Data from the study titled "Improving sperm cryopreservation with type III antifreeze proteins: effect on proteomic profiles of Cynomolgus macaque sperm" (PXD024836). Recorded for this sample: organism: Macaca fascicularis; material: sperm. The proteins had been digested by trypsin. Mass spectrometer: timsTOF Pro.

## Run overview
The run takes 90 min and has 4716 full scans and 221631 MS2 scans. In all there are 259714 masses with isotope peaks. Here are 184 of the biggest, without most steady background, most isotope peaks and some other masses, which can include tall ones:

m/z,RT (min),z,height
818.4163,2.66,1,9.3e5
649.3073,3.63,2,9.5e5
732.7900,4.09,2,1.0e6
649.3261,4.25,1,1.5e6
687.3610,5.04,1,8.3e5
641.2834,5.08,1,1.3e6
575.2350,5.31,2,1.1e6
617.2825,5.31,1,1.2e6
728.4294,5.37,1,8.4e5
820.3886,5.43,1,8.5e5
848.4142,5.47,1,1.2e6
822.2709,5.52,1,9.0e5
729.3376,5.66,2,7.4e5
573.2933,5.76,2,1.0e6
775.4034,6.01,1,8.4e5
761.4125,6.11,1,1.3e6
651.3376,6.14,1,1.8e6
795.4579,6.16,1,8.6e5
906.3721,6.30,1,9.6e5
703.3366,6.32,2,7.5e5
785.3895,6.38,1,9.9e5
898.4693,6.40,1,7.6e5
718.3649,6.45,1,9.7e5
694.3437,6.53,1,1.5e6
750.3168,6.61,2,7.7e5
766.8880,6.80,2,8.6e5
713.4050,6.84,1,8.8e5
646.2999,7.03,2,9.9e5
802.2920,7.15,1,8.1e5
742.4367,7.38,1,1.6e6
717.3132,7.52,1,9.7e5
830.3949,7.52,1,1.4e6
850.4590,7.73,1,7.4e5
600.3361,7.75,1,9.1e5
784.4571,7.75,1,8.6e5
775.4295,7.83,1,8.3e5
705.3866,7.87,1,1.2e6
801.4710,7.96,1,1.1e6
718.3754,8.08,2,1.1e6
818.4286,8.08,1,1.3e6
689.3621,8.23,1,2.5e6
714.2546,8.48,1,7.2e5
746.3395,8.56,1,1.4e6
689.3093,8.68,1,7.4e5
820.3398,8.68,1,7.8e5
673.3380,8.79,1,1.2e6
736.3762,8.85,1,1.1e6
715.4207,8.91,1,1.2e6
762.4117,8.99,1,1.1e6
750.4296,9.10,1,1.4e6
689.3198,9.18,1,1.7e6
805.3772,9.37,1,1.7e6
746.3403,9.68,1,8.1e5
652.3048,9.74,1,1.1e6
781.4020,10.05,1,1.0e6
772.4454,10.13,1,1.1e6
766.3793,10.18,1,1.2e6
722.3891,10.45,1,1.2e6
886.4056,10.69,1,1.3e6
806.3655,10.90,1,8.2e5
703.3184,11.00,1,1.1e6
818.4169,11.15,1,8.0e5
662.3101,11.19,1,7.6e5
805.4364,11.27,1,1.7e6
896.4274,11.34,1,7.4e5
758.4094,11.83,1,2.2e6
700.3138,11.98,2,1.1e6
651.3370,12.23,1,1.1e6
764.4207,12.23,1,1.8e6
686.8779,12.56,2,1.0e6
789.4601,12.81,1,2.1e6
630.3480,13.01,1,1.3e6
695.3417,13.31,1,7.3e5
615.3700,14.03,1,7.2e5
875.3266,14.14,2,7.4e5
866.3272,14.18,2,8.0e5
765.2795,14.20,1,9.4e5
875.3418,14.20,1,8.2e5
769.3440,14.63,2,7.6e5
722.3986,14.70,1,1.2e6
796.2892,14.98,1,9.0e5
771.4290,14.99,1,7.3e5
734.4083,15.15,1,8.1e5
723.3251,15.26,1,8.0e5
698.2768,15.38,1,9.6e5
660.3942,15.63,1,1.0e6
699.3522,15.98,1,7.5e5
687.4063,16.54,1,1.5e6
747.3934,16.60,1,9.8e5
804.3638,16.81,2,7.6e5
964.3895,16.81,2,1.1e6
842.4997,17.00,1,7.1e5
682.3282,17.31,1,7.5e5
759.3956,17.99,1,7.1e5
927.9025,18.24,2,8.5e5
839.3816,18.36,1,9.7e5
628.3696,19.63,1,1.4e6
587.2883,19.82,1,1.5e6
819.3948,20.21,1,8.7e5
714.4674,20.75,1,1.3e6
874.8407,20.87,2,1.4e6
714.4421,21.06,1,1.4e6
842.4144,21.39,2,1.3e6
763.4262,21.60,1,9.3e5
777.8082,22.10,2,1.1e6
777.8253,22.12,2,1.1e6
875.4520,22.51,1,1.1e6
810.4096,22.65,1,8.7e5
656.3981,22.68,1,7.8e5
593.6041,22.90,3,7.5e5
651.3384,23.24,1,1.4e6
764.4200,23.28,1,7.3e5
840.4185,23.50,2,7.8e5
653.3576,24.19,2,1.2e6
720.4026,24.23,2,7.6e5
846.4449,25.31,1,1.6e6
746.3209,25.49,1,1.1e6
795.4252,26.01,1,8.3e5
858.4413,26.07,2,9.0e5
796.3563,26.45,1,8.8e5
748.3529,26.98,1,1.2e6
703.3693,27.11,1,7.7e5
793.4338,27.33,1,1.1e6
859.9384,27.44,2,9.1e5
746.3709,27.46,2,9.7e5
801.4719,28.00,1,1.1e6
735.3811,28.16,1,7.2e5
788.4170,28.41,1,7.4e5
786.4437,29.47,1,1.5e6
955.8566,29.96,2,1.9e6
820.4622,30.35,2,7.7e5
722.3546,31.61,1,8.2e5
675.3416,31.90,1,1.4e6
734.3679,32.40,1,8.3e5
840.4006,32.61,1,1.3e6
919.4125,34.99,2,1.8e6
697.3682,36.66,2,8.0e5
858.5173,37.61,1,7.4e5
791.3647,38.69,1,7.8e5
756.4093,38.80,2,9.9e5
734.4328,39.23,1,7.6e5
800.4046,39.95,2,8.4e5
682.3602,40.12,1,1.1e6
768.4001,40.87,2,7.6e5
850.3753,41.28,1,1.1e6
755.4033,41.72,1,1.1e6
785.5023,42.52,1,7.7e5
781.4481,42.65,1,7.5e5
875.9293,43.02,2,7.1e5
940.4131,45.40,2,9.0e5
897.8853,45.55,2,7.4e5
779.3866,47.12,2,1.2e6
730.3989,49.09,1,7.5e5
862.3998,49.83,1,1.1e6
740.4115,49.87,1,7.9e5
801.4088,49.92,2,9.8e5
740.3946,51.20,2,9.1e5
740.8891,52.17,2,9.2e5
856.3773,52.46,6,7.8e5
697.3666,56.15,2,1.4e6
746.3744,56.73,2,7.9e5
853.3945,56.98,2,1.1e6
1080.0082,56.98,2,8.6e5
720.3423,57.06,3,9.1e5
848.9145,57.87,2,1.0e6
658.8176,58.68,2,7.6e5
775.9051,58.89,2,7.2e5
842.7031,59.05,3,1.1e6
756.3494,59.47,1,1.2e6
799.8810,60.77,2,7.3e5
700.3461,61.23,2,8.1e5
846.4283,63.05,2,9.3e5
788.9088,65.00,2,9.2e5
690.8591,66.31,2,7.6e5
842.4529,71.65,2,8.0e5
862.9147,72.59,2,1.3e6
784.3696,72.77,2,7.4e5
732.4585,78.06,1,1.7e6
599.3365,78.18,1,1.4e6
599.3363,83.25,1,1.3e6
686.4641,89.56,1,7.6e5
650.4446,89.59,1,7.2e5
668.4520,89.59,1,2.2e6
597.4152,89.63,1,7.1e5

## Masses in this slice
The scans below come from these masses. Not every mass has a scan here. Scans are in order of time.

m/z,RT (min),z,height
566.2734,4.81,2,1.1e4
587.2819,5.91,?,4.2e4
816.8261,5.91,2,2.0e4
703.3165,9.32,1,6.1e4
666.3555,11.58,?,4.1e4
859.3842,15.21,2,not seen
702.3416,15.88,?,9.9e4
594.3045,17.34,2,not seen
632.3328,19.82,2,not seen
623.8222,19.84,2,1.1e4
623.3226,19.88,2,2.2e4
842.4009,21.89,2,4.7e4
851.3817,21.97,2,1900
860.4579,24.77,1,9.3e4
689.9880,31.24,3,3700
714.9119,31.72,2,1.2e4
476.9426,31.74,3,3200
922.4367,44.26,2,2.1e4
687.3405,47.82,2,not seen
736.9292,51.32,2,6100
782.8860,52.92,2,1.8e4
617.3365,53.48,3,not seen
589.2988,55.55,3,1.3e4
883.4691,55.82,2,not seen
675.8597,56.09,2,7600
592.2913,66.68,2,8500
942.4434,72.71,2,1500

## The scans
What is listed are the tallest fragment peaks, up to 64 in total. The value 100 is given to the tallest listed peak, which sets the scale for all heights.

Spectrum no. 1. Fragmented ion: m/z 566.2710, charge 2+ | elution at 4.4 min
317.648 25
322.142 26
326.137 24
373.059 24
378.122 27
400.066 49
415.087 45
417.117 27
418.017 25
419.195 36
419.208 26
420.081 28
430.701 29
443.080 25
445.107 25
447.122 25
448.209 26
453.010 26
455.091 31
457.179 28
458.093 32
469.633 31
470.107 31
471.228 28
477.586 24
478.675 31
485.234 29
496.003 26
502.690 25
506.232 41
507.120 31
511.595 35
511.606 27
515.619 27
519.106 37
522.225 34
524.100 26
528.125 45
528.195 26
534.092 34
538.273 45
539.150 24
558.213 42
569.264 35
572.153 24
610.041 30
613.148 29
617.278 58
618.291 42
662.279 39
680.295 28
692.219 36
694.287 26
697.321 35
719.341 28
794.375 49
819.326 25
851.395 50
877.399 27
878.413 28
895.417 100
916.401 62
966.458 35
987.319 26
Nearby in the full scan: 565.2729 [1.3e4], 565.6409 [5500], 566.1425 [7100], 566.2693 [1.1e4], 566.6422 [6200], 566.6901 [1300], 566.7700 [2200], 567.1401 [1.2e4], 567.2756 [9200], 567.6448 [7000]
Top candidate: SKPHSEAGTAF
Conf.: about even
What each peak is: 448.209 [b9²⁺], 719.341 [b7-H2O], 794.375 [b8], 877.399 [b9-H2O], 878.413 [b9-NH3], 895.417 [b9], 916.401 [y9], 966.458 [b10]

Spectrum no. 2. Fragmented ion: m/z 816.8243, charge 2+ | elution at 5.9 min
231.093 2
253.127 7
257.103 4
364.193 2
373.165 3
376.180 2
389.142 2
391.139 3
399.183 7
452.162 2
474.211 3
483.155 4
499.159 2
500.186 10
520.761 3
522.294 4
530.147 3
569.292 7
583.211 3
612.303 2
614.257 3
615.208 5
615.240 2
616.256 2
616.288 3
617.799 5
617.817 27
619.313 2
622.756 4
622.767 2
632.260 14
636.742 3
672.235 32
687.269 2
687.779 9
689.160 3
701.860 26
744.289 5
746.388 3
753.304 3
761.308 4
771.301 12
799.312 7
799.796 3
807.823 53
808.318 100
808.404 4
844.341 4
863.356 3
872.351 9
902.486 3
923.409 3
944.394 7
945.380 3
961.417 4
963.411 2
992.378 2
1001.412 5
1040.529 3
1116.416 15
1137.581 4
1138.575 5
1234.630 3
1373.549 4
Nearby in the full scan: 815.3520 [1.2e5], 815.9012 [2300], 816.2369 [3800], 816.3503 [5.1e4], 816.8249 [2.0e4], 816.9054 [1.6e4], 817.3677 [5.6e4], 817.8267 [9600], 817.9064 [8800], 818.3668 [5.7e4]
Top candidate: QMEKDETVGDC(+57.02)SPH
Conf.: almost certain
What each peak is: 231.093 [int. ET], 253.127 [y2], 373.165 [int. EKD], 389.142 [b3], 474.211 [int. KDET], 500.186 [y4], 614.257 [b5-H2O], 615.208 [y5], 615.240 [b5-NH3], 622.767 [y11²⁺], 632.260 [b5], 672.235 [y6], 687.269 [y12²⁺], 744.289 [b6-NH3], 753.304 [y7-H2O], 761.308 [b6], 771.301 [y7], 807.823 [precursor-H2O²⁺], 808.318 [precursor-NH3²⁺], 844.341 [b7-H2O], 872.351 [y8], 944.394 [b8-NH3], 961.417 [b8], 1001.412 [b9-NH3], 1116.416 [y10], 1373.549 [y12]

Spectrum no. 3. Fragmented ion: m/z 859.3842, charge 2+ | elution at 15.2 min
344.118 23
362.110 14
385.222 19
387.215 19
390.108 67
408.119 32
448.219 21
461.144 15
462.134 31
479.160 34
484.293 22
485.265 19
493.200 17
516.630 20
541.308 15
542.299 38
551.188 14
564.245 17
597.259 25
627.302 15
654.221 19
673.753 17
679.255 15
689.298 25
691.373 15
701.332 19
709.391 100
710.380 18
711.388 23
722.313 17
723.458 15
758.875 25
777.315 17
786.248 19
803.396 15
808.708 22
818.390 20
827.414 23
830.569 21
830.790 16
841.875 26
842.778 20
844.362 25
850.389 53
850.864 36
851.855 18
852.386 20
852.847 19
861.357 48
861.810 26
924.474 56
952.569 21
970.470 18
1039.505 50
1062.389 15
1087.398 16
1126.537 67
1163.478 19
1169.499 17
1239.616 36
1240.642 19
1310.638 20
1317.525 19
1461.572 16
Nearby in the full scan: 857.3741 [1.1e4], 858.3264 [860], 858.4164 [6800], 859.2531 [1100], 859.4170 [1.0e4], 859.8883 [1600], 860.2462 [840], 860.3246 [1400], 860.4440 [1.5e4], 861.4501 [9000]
Top candidate: EMM(+15.99)ALSDNTPAGVTHK
Conf.: more likely than not
Not ruled out: EM(+15.99)MALSDNTPAGVTHK - less likely
What each peak is (first sequence): 385.222 [y3], 390.108 [b3-H2O], 408.119 [b3], 461.144 [b4-H2O], 479.160 [b4], 484.293 [y4], 541.308 [y5], 691.373 [y7-H2O], 709.391 [y7], 850.389 [precursor-H2O²⁺], 850.864 [precursor-NH3²⁺], 924.474 [y9], 1039.505 [y10], 1126.537 [y11], 1239.616 [y12], 1310.638 [y13]

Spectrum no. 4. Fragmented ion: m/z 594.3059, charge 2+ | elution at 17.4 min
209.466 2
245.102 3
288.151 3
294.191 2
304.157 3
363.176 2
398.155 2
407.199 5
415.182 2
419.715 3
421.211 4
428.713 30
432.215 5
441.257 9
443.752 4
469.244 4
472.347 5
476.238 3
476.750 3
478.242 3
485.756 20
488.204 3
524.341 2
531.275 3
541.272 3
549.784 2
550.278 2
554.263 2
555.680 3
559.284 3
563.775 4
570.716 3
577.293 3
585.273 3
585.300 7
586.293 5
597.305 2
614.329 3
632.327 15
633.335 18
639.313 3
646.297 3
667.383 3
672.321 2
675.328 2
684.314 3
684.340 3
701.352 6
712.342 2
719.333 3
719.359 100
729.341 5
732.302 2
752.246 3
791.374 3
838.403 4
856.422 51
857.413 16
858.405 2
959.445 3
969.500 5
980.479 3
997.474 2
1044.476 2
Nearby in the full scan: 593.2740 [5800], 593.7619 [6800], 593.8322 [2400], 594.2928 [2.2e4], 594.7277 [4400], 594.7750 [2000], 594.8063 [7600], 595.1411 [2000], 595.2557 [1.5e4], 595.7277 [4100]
Top candidate: AFLHSTVQER
Conf.: almost certain
What each peak is: 288.151 [int. STV], 304.157 [y2], 428.713 [y7²⁺], 432.215 [y3], 441.257 [a4], 469.244 [b4], 549.784 [y9-H2O²⁺], 550.278 [y9-NH3²⁺], 585.300 [precursor-H2O²⁺], 632.327 [y5], 639.313 [b6-H2O], 701.352 [y6-H2O], 719.359 [y6], 838.403 [y7-H2O], 856.422 [y7], 969.500 [y8]

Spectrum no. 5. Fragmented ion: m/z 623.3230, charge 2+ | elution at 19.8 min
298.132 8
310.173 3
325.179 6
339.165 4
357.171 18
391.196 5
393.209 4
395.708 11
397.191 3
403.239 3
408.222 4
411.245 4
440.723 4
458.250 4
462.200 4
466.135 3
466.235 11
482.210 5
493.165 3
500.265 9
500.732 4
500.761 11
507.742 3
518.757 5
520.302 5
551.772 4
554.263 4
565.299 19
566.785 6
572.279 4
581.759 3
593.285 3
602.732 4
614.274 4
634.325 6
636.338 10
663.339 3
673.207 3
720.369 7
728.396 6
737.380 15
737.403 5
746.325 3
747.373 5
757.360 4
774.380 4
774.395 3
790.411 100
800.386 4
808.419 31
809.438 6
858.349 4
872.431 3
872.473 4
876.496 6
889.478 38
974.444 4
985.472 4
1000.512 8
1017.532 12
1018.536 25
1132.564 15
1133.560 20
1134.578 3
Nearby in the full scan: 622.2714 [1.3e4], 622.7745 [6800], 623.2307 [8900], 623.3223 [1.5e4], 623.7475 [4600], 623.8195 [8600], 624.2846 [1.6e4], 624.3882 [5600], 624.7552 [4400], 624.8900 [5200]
Top candidate: unidentified

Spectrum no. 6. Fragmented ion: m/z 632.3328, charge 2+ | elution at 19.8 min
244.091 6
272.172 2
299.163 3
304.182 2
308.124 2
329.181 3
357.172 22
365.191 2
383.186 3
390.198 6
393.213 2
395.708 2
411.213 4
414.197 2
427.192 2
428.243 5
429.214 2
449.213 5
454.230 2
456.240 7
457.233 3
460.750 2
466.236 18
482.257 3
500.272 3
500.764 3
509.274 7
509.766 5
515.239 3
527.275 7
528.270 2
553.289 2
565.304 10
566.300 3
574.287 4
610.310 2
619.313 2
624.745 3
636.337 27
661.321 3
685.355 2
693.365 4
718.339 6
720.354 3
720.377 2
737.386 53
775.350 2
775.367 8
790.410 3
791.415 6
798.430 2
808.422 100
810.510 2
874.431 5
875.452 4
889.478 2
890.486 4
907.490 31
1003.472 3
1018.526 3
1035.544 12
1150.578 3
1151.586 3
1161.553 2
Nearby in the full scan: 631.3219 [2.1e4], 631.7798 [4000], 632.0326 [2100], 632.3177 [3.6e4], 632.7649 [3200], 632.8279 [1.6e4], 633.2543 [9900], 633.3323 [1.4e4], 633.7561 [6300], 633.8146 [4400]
Top candidate: LDQVATAVYQR
Conf.: almost certain
What each peak is: 244.091 [int. DQ], 329.181 [a3], 357.172 [b3], 395.708 [y7-H2O²⁺], 414.197 [int. DQVA], 428.243 [a4], 449.213 [y3-NH3], 456.240 [b4], 466.236 [y3], 509.766 [y9-NH3²⁺], 527.275 [b5], 565.304 [y4], 610.310 [b6-H2O], 619.313 [y5-NH3], 636.337 [y5], 720.354 [y6-NH3], 737.386 [y6], 790.410 [y7-H2O], 798.430 [b8], 808.422 [y7], 889.478 [y8-H2O], 907.490 [y8], 1018.526 [y9-NH3], 1035.544 [y9], 1150.578 [y10], 1151.586 [y10 M+1]
Probable co-eluting peptide: LFEVGGSPSNTR, 2+, precursor 632.32. Ions: 390.198 [b3], 574.287 [y5], 661.321 [y6], 718.339 [y7], 874.431 [y9], 1003.472 [y10]

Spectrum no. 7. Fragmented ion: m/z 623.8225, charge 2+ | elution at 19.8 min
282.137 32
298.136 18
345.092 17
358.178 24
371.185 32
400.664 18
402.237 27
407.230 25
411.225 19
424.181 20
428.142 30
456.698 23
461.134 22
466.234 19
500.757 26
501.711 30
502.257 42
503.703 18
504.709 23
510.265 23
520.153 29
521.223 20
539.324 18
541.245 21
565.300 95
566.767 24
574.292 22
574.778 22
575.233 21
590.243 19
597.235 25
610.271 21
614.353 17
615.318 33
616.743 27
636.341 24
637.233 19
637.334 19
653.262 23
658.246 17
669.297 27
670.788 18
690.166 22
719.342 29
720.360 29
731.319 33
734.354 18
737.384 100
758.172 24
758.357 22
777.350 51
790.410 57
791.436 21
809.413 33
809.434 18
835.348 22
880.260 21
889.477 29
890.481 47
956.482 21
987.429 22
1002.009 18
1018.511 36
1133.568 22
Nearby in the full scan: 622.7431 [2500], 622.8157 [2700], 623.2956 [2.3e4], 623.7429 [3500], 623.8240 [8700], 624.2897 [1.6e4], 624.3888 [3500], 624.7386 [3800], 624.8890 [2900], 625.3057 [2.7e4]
Compared with scan 6, this peptide measures about 17.02 Da lighter. Recurring here: that scan's y3, y4, y5 and y6. Moved by the same mass: scan 6's b5 to 510.265, y9 to 1018.511, y10 to 1133.568.
Top candidate: LDQ(-17.03)VATAVYQR
Conf.: about even
What each peak is: 466.234 [y3], 500.757 [y9-H2O²⁺], 510.265 [b5], 565.300 [y4], 615.318 [precursor-NH3²⁺], 636.341 [y5], 720.360 [y6-NH3], 737.384 [y6], 790.410 [y7-H2O], 889.477 [y8-H2O], 890.481 [y8-NH3], 1018.511 [y9], 1133.568 [y10]

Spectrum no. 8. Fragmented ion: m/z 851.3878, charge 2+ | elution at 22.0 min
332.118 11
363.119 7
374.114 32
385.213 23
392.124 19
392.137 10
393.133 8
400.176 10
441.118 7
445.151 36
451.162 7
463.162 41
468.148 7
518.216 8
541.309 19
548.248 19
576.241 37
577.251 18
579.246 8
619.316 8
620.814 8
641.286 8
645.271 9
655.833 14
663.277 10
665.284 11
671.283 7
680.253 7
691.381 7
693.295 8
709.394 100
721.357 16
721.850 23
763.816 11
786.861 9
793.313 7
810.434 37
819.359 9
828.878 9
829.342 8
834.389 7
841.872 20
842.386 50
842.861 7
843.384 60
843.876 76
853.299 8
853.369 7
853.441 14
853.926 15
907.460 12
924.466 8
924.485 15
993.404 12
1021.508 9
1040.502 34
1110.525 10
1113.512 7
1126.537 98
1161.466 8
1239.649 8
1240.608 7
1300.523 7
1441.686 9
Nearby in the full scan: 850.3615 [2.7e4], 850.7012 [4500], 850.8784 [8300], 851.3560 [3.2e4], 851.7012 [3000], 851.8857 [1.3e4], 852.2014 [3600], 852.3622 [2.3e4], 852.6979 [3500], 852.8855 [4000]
Top candidate: EMMALSDNTPAGVTHK
Conf.: almost certain
What each peak is: 374.114 [b3-H2O], 385.213 [y3], 392.137 [b3], 445.151 [b4-H2O], 463.162 [b4], 541.309 [y5], 576.241 [b5], 645.271 [b6-H2O], 655.833 [y13²⁺], 663.277 [b6], 691.381 [y7-H2O], 709.394 [y7], 721.357 [y14²⁺], 786.861 [y15²⁺], 810.434 [y8], 842.386 [precursor-H2O²⁺], 907.460 [y9-NH3], 924.485 [y9], 993.404 [b9], 1021.508 [y10-H2O], 1126.537 [y11], 1161.466 [b11], 1239.649 [y12], 1300.523 [b13-NH3], 1441.686 [y14]

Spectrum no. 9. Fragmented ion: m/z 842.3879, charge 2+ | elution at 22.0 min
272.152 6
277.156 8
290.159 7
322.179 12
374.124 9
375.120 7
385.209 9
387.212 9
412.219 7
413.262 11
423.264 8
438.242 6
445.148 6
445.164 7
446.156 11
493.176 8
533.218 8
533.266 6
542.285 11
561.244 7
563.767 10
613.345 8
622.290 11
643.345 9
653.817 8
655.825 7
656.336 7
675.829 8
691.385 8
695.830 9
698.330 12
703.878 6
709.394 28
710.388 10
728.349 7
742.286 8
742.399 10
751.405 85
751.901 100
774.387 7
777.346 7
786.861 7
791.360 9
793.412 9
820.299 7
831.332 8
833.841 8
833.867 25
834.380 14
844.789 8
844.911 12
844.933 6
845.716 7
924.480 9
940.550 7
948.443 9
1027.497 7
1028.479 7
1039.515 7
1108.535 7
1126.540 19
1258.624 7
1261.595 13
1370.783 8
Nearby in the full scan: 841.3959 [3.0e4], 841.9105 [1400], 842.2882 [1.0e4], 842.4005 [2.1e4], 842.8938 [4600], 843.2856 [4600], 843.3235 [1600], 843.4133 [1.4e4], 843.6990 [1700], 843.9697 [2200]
Top candidate: (-18.01)-EMMALSDNTPAGVTHK
Conf.: about even
What each peak is: 374.124 [b3], 385.209 [y3], 445.164 [b4], 563.767 [y11²⁺], 655.825 [y13²⁺], 691.385 [y7-H2O], 709.394 [y7], 742.286 [b7-H2O], 786.861 [y15²⁺], 793.412 [y8-NH3], 833.867 [precursor-NH3²⁺], 924.480 [y9], 1039.515 [y10], 1108.535 [y11-H2O], 1126.540 [y11]

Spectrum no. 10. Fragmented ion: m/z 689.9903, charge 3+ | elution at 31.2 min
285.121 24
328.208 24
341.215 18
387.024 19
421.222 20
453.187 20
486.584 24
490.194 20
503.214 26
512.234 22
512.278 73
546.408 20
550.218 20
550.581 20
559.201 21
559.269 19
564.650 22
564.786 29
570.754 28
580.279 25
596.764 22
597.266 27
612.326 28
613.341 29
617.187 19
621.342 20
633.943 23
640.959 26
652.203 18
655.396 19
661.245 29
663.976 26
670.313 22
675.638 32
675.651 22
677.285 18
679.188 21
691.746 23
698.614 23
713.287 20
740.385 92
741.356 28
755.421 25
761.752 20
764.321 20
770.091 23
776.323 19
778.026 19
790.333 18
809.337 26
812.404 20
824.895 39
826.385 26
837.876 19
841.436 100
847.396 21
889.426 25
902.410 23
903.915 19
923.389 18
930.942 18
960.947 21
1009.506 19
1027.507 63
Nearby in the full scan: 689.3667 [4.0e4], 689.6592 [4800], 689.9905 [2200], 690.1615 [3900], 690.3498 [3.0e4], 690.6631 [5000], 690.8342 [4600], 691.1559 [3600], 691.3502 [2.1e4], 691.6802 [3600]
Top candidate: (+43.01)-FTQYDKNTWTEVHEVK
Conf.: about even
Not ruled out: FTQYDK(+43.01)NTWTEVHEVK - less likely
What each peak is (first sequence): 421.222 [y7²⁺], 512.234 [b8-H2O²⁺], 512.278 [y4], 564.786 [y9²⁺], 740.385 [y6], 809.337 [b6-NH3], 824.895 [y13²⁺], 826.385 [b6], 841.436 [y7], 847.396 [b13²⁺], 923.389 [b7-NH3], 930.942 [y15-NH3²⁺], 1009.506 [y8-H2O], 1027.507 [y8]

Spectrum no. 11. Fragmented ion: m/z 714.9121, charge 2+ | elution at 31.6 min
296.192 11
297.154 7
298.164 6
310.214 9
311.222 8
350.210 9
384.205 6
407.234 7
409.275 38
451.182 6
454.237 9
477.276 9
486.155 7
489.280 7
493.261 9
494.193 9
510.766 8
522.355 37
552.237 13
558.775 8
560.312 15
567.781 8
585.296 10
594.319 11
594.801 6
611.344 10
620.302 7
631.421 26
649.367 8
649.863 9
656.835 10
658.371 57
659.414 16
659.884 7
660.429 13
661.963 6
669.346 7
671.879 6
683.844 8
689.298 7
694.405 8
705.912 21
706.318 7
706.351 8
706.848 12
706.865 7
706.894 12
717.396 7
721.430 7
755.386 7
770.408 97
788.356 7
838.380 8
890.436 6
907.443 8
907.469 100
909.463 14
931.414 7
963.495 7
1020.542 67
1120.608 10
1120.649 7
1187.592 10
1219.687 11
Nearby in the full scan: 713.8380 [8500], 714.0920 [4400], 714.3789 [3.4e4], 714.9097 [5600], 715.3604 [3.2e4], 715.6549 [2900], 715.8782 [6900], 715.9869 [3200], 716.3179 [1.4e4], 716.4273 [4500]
Top candidate: LPVVLHGPQALER
Conf.: highly likely
What each peak is: 296.192 [int. PVV], 297.154 [int. PQA], 310.214 [b3], 407.234 [int. VLHG], 409.275 [b4], 454.237 [y8²⁺], 522.355 [b5], 560.312 [y10²⁺], 631.421 [a6], 649.367 [y12-H2O²⁺], 649.863 [y12-NH3²⁺], 658.371 [y12²⁺], 659.414 [b6], 705.912 [precursor-H2O²⁺], 770.408 [y7], 890.436 [y8-NH3], 907.469 [y8], 1020.542 [y9]

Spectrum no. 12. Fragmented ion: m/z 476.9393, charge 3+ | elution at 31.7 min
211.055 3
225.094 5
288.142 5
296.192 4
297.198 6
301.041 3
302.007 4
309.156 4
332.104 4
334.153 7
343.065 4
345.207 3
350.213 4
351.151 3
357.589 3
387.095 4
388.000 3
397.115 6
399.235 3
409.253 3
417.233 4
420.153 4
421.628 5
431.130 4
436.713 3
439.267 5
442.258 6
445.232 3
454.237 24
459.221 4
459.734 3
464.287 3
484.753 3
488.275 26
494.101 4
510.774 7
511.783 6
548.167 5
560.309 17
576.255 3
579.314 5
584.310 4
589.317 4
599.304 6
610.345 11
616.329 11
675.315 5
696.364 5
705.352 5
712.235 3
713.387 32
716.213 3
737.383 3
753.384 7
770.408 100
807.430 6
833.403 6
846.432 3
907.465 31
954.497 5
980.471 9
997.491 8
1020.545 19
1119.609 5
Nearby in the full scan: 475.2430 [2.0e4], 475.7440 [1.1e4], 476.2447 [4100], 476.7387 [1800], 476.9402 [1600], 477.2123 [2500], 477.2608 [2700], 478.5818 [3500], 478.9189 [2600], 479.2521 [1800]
Same neutral mass as scan 11, at another charge and at about the same time. Recurring here: that scan's y7, y8, y8²⁺, y9 and y10²⁺.
Top candidate: LPVVLHGPQALER
Conf.: highly likely
What each peak is: 296.192 [int. PVV], 350.213 [int. VLH], 399.235 [y3-H2O], 417.233 [y3], 445.232 [y8-H2O²⁺], 454.237 [y8²⁺], 488.275 [y4], 510.774 [y9²⁺], 560.309 [y10²⁺], 599.304 [y5-NH3], 616.329 [y5], 696.364 [y6-NH3], 713.387 [y6], 753.384 [y7-NH3], 770.408 [y7], 907.465 [y8], 1020.545 [y9], 1119.609 [y10]

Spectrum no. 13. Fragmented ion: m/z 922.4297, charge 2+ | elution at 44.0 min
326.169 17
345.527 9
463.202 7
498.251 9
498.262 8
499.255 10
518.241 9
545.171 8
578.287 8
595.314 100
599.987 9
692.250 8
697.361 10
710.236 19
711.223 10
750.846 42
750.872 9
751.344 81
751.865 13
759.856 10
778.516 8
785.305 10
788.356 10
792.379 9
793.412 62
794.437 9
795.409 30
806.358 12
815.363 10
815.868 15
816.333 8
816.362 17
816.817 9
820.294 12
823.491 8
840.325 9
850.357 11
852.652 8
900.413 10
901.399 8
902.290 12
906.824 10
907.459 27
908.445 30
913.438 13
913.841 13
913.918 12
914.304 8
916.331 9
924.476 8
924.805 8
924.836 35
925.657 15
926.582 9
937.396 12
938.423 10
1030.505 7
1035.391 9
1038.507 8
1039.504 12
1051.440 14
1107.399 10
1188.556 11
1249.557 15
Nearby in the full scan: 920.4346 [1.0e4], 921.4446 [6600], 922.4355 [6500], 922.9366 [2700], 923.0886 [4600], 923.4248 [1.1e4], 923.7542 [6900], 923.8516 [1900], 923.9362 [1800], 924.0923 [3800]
Top candidate: ITEPSMFMNPTPPPER
Conf.: highly likely
What each peak is: 326.169 [b3-H2O], 498.262 [y4], 578.287 [y5-NH3], 595.314 [y5], 750.846 [y13²⁺], 788.356 [b7-H2O], 793.412 [y7], 806.358 [y14-H2O²⁺], 815.363 [y14²⁺], 815.868 [y14²⁺ M+1], 907.459 [y8], 913.438 [precursor-H2O²⁺], 913.918 [precursor-NH3²⁺], 937.396 [b8], 1038.507 [y9], 1051.440 [b9], 1249.557 [b11]

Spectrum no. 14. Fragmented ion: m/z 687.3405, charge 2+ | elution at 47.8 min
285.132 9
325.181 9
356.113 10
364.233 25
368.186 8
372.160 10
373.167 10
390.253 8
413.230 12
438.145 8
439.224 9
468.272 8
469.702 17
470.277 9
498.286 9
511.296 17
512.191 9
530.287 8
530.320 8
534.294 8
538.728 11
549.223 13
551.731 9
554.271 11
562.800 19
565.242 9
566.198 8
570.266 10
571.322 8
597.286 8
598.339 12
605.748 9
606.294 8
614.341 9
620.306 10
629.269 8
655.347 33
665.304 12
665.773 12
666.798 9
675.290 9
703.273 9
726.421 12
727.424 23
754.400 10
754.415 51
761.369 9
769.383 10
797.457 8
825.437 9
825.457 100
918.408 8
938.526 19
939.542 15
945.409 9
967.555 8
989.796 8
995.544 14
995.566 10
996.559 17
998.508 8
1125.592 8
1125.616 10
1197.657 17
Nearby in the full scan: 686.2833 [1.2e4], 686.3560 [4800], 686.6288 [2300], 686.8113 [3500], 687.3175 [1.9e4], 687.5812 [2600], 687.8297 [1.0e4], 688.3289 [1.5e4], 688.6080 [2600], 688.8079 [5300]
Top candidate: LIHFSGVALGEAC(+57.02)
Conf.: almost certain
What each peak is: 364.233 [b3], 372.160 [int. HFS], 413.230 [b8²⁺], 498.286 [b10²⁺], 511.296 [b4], 549.223 [y5], 562.800 [b11²⁺], 565.242 [y11-H2O²⁺], 598.339 [b5], 655.347 [b6], 726.421 [a7], 754.415 [b7], 797.457 [a8], 825.457 [b8], 938.526 [b9], 967.555 [a10], 995.566 [b10]

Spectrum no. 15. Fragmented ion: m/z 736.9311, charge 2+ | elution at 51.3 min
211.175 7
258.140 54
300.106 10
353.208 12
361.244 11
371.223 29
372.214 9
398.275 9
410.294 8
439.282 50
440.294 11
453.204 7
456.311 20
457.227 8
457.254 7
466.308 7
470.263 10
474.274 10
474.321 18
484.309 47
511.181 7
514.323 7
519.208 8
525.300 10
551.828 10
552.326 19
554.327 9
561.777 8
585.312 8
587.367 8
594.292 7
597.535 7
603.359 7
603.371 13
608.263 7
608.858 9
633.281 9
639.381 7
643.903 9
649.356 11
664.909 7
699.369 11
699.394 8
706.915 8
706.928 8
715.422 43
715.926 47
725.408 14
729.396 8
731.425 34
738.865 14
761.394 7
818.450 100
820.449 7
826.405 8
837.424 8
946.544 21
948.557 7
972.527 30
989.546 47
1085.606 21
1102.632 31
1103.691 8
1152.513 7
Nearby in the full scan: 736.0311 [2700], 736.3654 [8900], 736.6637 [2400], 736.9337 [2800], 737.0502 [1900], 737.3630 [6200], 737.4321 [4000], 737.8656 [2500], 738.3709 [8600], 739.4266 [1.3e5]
Top candidate: SGLLLK(+43.01)SQELLTK
Conf.: highly likely
What each peak is: 258.140 [b3], 353.208 [b4-H2O], 361.244 [y3], 371.223 [b4], 398.275 [int. LLK(+43.01)], 456.311 [y4-H2O], 466.308 [b5-H2O], 474.321 [y4], 484.309 [b5], 551.828 [y9²⁺], 603.371 [y5], 664.909 [y11²⁺], 725.408 [b7-NH3], 731.425 [y6], 818.450 [y7], 972.527 [y8-NH3], 989.546 [y8], 1085.606 [y9-NH3], 1102.632 [y9]

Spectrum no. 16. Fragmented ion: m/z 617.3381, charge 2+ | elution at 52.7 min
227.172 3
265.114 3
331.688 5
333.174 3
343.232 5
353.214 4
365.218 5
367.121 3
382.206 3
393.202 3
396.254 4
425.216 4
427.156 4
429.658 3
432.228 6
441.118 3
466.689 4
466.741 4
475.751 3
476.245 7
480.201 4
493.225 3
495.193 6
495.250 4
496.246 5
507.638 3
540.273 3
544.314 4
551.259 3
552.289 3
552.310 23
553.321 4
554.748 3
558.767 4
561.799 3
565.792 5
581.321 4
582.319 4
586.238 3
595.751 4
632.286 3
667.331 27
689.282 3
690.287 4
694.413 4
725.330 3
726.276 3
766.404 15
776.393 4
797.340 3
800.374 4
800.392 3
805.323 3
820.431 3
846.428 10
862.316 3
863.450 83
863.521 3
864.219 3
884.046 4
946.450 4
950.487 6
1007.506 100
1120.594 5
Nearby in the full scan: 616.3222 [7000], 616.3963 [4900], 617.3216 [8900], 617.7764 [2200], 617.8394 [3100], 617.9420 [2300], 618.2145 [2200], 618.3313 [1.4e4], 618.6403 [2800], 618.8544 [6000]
Top candidate: LIGSPVDLTYR
Conf.: almost certain
What each peak is: 227.172 [b2], 265.114 [int. TY], 353.214 [b4-H2O], 432.228 [y7²⁺], 466.741 [y8-H2O²⁺], 475.751 [y8²⁺], 493.225 [int. DLTY], 495.250 [y9-H2O²⁺], 552.289 [y10-NH3²⁺], 552.310 [y4], 667.331 [y5], 766.404 [y6], 846.428 [y7-NH3], 863.450 [y7], 950.487 [y8], 1007.506 [y9], 1120.594 [y10]

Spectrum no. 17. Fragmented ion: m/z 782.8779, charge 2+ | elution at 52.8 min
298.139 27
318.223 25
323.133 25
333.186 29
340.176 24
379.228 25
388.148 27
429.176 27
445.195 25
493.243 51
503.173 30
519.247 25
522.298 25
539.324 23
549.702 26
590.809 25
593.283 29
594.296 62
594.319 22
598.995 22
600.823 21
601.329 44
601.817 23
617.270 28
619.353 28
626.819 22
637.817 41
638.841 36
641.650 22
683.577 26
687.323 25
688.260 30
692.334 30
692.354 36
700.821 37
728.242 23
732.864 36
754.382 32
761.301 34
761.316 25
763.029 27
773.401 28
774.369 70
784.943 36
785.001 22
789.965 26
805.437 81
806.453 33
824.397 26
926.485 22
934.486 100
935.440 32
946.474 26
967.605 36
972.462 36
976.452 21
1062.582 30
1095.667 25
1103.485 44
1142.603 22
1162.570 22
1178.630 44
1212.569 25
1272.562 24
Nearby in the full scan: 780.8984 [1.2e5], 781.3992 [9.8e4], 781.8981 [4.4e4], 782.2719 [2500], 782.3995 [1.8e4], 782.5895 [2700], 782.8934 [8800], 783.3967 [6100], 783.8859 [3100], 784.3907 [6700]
Top candidate: (+42.01)-MDVDKELVMESVK
Conf.: almost certain
What each peak is: 388.148 [b3], 503.173 [b4], 593.283 [y5], 638.841 [y11²⁺], 692.354 [y6], 700.821 [b12-H2O²⁺], 774.369 [precursor-NH3²⁺], 805.437 [y7], 934.486 [y8], 972.462 [b8], 1062.582 [y9], 1103.485 [b9]

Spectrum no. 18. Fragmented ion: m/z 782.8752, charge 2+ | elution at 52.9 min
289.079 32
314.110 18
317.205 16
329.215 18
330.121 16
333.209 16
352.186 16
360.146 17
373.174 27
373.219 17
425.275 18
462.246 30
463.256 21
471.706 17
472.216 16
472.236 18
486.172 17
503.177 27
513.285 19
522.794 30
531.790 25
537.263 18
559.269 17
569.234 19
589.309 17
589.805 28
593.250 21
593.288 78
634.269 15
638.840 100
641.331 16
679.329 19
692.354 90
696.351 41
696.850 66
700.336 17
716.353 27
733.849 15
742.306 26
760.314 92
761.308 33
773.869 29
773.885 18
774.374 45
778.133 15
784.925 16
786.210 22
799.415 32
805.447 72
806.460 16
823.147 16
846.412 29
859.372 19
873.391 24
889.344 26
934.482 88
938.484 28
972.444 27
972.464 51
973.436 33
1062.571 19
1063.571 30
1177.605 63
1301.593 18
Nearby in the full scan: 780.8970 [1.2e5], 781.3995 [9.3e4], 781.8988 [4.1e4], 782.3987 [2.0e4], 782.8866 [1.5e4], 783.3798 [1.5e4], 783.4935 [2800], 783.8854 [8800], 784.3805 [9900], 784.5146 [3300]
Same precursor as scan 17 and at about the same time. The peaks in common include scan 17's b4, b8, y5, y6, y7, y8, y9 and y11²⁺.
Top candidate: (+42.01)-MDVDKELVMESVK
Conf.: almost certain
What each peak is: 289.079 [b2], 333.209 [y3], 462.246 [y4], 472.236 [int. VDKE], 503.177 [b4], 522.794 [y9-H2O²⁺], 531.790 [y9²⁺], 589.309 [y10²⁺], 593.288 [y5], 638.840 [y11²⁺], 692.354 [y6], 696.351 [y12²⁺], 696.850 [y12²⁺ M+1], 742.306 [b6-H2O], 760.314 [b6], 773.885 [precursor-H2O²⁺], 774.374 [precursor-NH3²⁺], 805.447 [y7], 873.391 [b7], 934.482 [y8], 972.464 [b8], 1062.571 [y9], 1177.605 [y10]

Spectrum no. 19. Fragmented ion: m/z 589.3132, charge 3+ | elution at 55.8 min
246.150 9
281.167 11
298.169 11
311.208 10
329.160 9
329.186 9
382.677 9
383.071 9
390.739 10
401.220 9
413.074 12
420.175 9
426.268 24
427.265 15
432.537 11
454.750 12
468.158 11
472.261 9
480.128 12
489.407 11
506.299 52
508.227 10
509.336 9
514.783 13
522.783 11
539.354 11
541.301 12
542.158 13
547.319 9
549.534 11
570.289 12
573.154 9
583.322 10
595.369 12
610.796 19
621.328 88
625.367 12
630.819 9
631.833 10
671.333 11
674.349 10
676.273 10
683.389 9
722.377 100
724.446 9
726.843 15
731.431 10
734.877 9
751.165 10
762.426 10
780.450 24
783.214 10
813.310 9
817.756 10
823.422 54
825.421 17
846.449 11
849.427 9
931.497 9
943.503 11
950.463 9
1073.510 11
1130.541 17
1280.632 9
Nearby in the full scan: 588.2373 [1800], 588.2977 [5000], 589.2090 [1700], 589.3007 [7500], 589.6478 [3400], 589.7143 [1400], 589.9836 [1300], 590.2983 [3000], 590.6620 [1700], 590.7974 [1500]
Top candidate: PSLKPLGSYTTDFLAR
Conf.: almost certain
What each peak is: 246.150 [y2], 298.169 [b3], 390.739 [b8²⁺], 426.268 [b4], 472.261 [b9²⁺], 506.299 [y4], 522.783 [b10²⁺], 583.322 [precursor-H2O³⁺], 621.328 [y5], 630.819 [b12²⁺], 722.377 [y6], 734.877 [y13²⁺], 780.450 [b8], 823.422 [y7], 943.503 [b9], 1073.510 [y9], 1130.541 [y10]

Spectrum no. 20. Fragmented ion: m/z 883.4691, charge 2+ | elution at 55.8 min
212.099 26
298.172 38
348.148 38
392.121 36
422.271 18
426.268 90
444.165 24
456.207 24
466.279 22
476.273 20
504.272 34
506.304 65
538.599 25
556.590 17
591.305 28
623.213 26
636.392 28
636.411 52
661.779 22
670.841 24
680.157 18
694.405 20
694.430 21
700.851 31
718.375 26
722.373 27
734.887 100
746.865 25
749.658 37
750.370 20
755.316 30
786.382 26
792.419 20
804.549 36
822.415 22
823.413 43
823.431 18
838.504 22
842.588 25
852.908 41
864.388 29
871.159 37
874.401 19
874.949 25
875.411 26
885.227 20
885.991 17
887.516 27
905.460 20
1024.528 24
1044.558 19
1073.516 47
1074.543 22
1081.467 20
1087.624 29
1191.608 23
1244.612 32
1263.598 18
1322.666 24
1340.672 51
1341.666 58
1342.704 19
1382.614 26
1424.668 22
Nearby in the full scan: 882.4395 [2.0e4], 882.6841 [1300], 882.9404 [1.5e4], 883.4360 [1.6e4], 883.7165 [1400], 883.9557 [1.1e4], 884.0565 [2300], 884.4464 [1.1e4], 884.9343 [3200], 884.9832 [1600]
The same neutral mass as scan 19, in a different charge state and at about the same time. Shared peaks include that scan's b3, b4, y4, y6, y7, y9 and y13²⁺.
Top candidate: PSLKPLGSYTTDFLAR
Conf.: highly likely
What each peak is: 298.172 [b3], 426.268 [b4], 506.304 [y4], 636.411 [b6], 670.841 [y12²⁺], 722.373 [y6], 734.887 [y13²⁺], 823.431 [y7], 874.949 [precursor-NH3²⁺], 1044.558 [b10], 1073.516 [y9], 1322.666 [y12-H2O], 1340.672 [y12], 1341.666 [y12 M+1]

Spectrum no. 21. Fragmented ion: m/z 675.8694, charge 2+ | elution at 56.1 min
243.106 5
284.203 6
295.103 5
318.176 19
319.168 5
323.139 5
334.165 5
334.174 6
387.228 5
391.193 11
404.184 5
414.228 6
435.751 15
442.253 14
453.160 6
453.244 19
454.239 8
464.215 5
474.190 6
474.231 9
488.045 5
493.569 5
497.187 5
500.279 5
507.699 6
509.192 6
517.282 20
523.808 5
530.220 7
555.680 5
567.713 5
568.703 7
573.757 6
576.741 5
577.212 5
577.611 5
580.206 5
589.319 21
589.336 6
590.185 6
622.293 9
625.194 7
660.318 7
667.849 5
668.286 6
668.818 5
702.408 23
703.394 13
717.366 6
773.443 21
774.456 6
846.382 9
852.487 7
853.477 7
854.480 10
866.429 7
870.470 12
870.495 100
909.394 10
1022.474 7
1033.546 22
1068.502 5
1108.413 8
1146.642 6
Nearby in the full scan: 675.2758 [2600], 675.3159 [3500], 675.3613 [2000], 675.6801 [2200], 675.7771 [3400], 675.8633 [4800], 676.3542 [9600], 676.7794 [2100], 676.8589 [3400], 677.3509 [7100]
Top candidate: FGIYPALASLNGK
Conf.: almost certain
What each peak is: 318.176 [b3], 334.174 [int. GIY], 387.228 [y8²⁺], 414.228 [y4-NH3], 435.751 [y9²⁺], 500.279 [y5-H2O], 517.282 [y10²⁺], 589.319 [y6], 702.408 [y7], 773.443 [y8], 852.487 [y9-H2O], 853.477 [y9-NH3], 870.495 [y9], 1146.642 [y11]

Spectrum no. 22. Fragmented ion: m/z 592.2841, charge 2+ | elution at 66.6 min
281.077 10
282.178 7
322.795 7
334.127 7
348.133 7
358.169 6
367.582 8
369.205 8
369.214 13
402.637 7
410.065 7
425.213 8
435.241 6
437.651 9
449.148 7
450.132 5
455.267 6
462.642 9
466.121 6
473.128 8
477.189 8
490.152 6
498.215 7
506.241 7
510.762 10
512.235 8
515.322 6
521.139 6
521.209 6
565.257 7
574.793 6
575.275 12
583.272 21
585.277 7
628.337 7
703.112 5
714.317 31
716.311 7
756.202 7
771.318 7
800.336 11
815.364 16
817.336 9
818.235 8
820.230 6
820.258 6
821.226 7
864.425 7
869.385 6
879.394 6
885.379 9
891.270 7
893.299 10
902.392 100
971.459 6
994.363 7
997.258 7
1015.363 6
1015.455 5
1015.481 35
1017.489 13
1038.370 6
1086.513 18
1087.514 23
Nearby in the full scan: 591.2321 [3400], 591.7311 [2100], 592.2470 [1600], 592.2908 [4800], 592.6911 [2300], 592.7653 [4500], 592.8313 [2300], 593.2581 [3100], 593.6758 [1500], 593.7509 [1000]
Top candidate: PAISTMASSYR
Conf.: almost certain
What each peak is: 282.178 [b3], 369.214 [b4], 425.213 [y3], 512.235 [y4], 583.272 [y5], 714.317 [y6], 815.364 [y7], 885.379 [y8-NH3], 902.392 [y8], 1015.481 [y9], 1086.513 [y10], 1087.514 [y10 M+1]

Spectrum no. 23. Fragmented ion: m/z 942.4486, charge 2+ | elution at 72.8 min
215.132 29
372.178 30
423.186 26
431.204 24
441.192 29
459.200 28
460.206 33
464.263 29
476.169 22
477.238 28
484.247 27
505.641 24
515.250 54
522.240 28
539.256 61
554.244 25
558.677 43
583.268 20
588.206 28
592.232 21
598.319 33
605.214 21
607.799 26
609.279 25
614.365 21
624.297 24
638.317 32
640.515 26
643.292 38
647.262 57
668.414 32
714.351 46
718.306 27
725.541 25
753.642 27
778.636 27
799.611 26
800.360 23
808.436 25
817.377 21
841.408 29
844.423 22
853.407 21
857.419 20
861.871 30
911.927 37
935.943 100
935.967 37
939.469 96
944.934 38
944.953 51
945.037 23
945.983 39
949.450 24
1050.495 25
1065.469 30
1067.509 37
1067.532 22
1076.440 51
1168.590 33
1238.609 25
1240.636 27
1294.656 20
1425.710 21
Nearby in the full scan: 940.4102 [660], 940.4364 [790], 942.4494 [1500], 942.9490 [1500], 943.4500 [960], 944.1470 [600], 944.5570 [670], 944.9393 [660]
Top candidate: LEESMGAVQMGLVNMFK
Conf.: almost certain
What each peak is: 372.178 [b3], 441.192 [b4-H2O], 459.200 [b4], 522.240 [y4-NH3], 539.256 [y4], 647.262 [b6], 718.306 [b7], 808.436 [y7], 817.377 [b8], 939.469 [y8], 1050.495 [y9-NH3], 1067.532 [y9], 1294.656 [y12], 1425.710 [y13]

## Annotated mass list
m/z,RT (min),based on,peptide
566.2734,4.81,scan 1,SKPHSEAGTAF (uncertain)
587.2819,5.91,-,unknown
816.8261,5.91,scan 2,QMEKDETVGDC(+57.02)SPH
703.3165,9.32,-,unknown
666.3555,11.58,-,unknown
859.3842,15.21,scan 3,EMM(+15.99)ALSDNTPAGVTHK (site uncertain)
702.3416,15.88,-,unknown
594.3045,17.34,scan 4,AFLHSTVQER
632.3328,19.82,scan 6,LDQVATAVYQR
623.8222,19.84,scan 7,LDQ(-17.03)VATAVYQR (uncertain)
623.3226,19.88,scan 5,unknown
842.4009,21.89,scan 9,(-18.01)-EMMALSDNTPAGVTHK (only a guess)
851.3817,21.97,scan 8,EMMALSDNTPAGVTHK
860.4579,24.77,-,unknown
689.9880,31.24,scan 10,(+43.01)-FTQYDKNTWTEVHEVK (uncertain)
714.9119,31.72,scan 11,LPVVLHGPQALER
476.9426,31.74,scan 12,LPVVLHGPQALER
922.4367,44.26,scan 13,ITEPSMFMNPTPPPER
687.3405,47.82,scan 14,LIHFSGVALGEAC(+57.02)
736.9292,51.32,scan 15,SGLLLK(+43.01)SQELLTK
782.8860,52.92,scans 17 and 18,(+42.01)-MDVDKELVMESVK
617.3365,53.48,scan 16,LIGSPVDLTYR
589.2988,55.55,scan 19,PSLKPLGSYTTDFLAR
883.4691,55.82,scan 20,PSLKPLGSYTTDFLAR
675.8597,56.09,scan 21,FGIYPALASLNGK
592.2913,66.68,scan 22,PAISTMASSYR
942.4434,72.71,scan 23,LEESMGAVQMGLVNMFK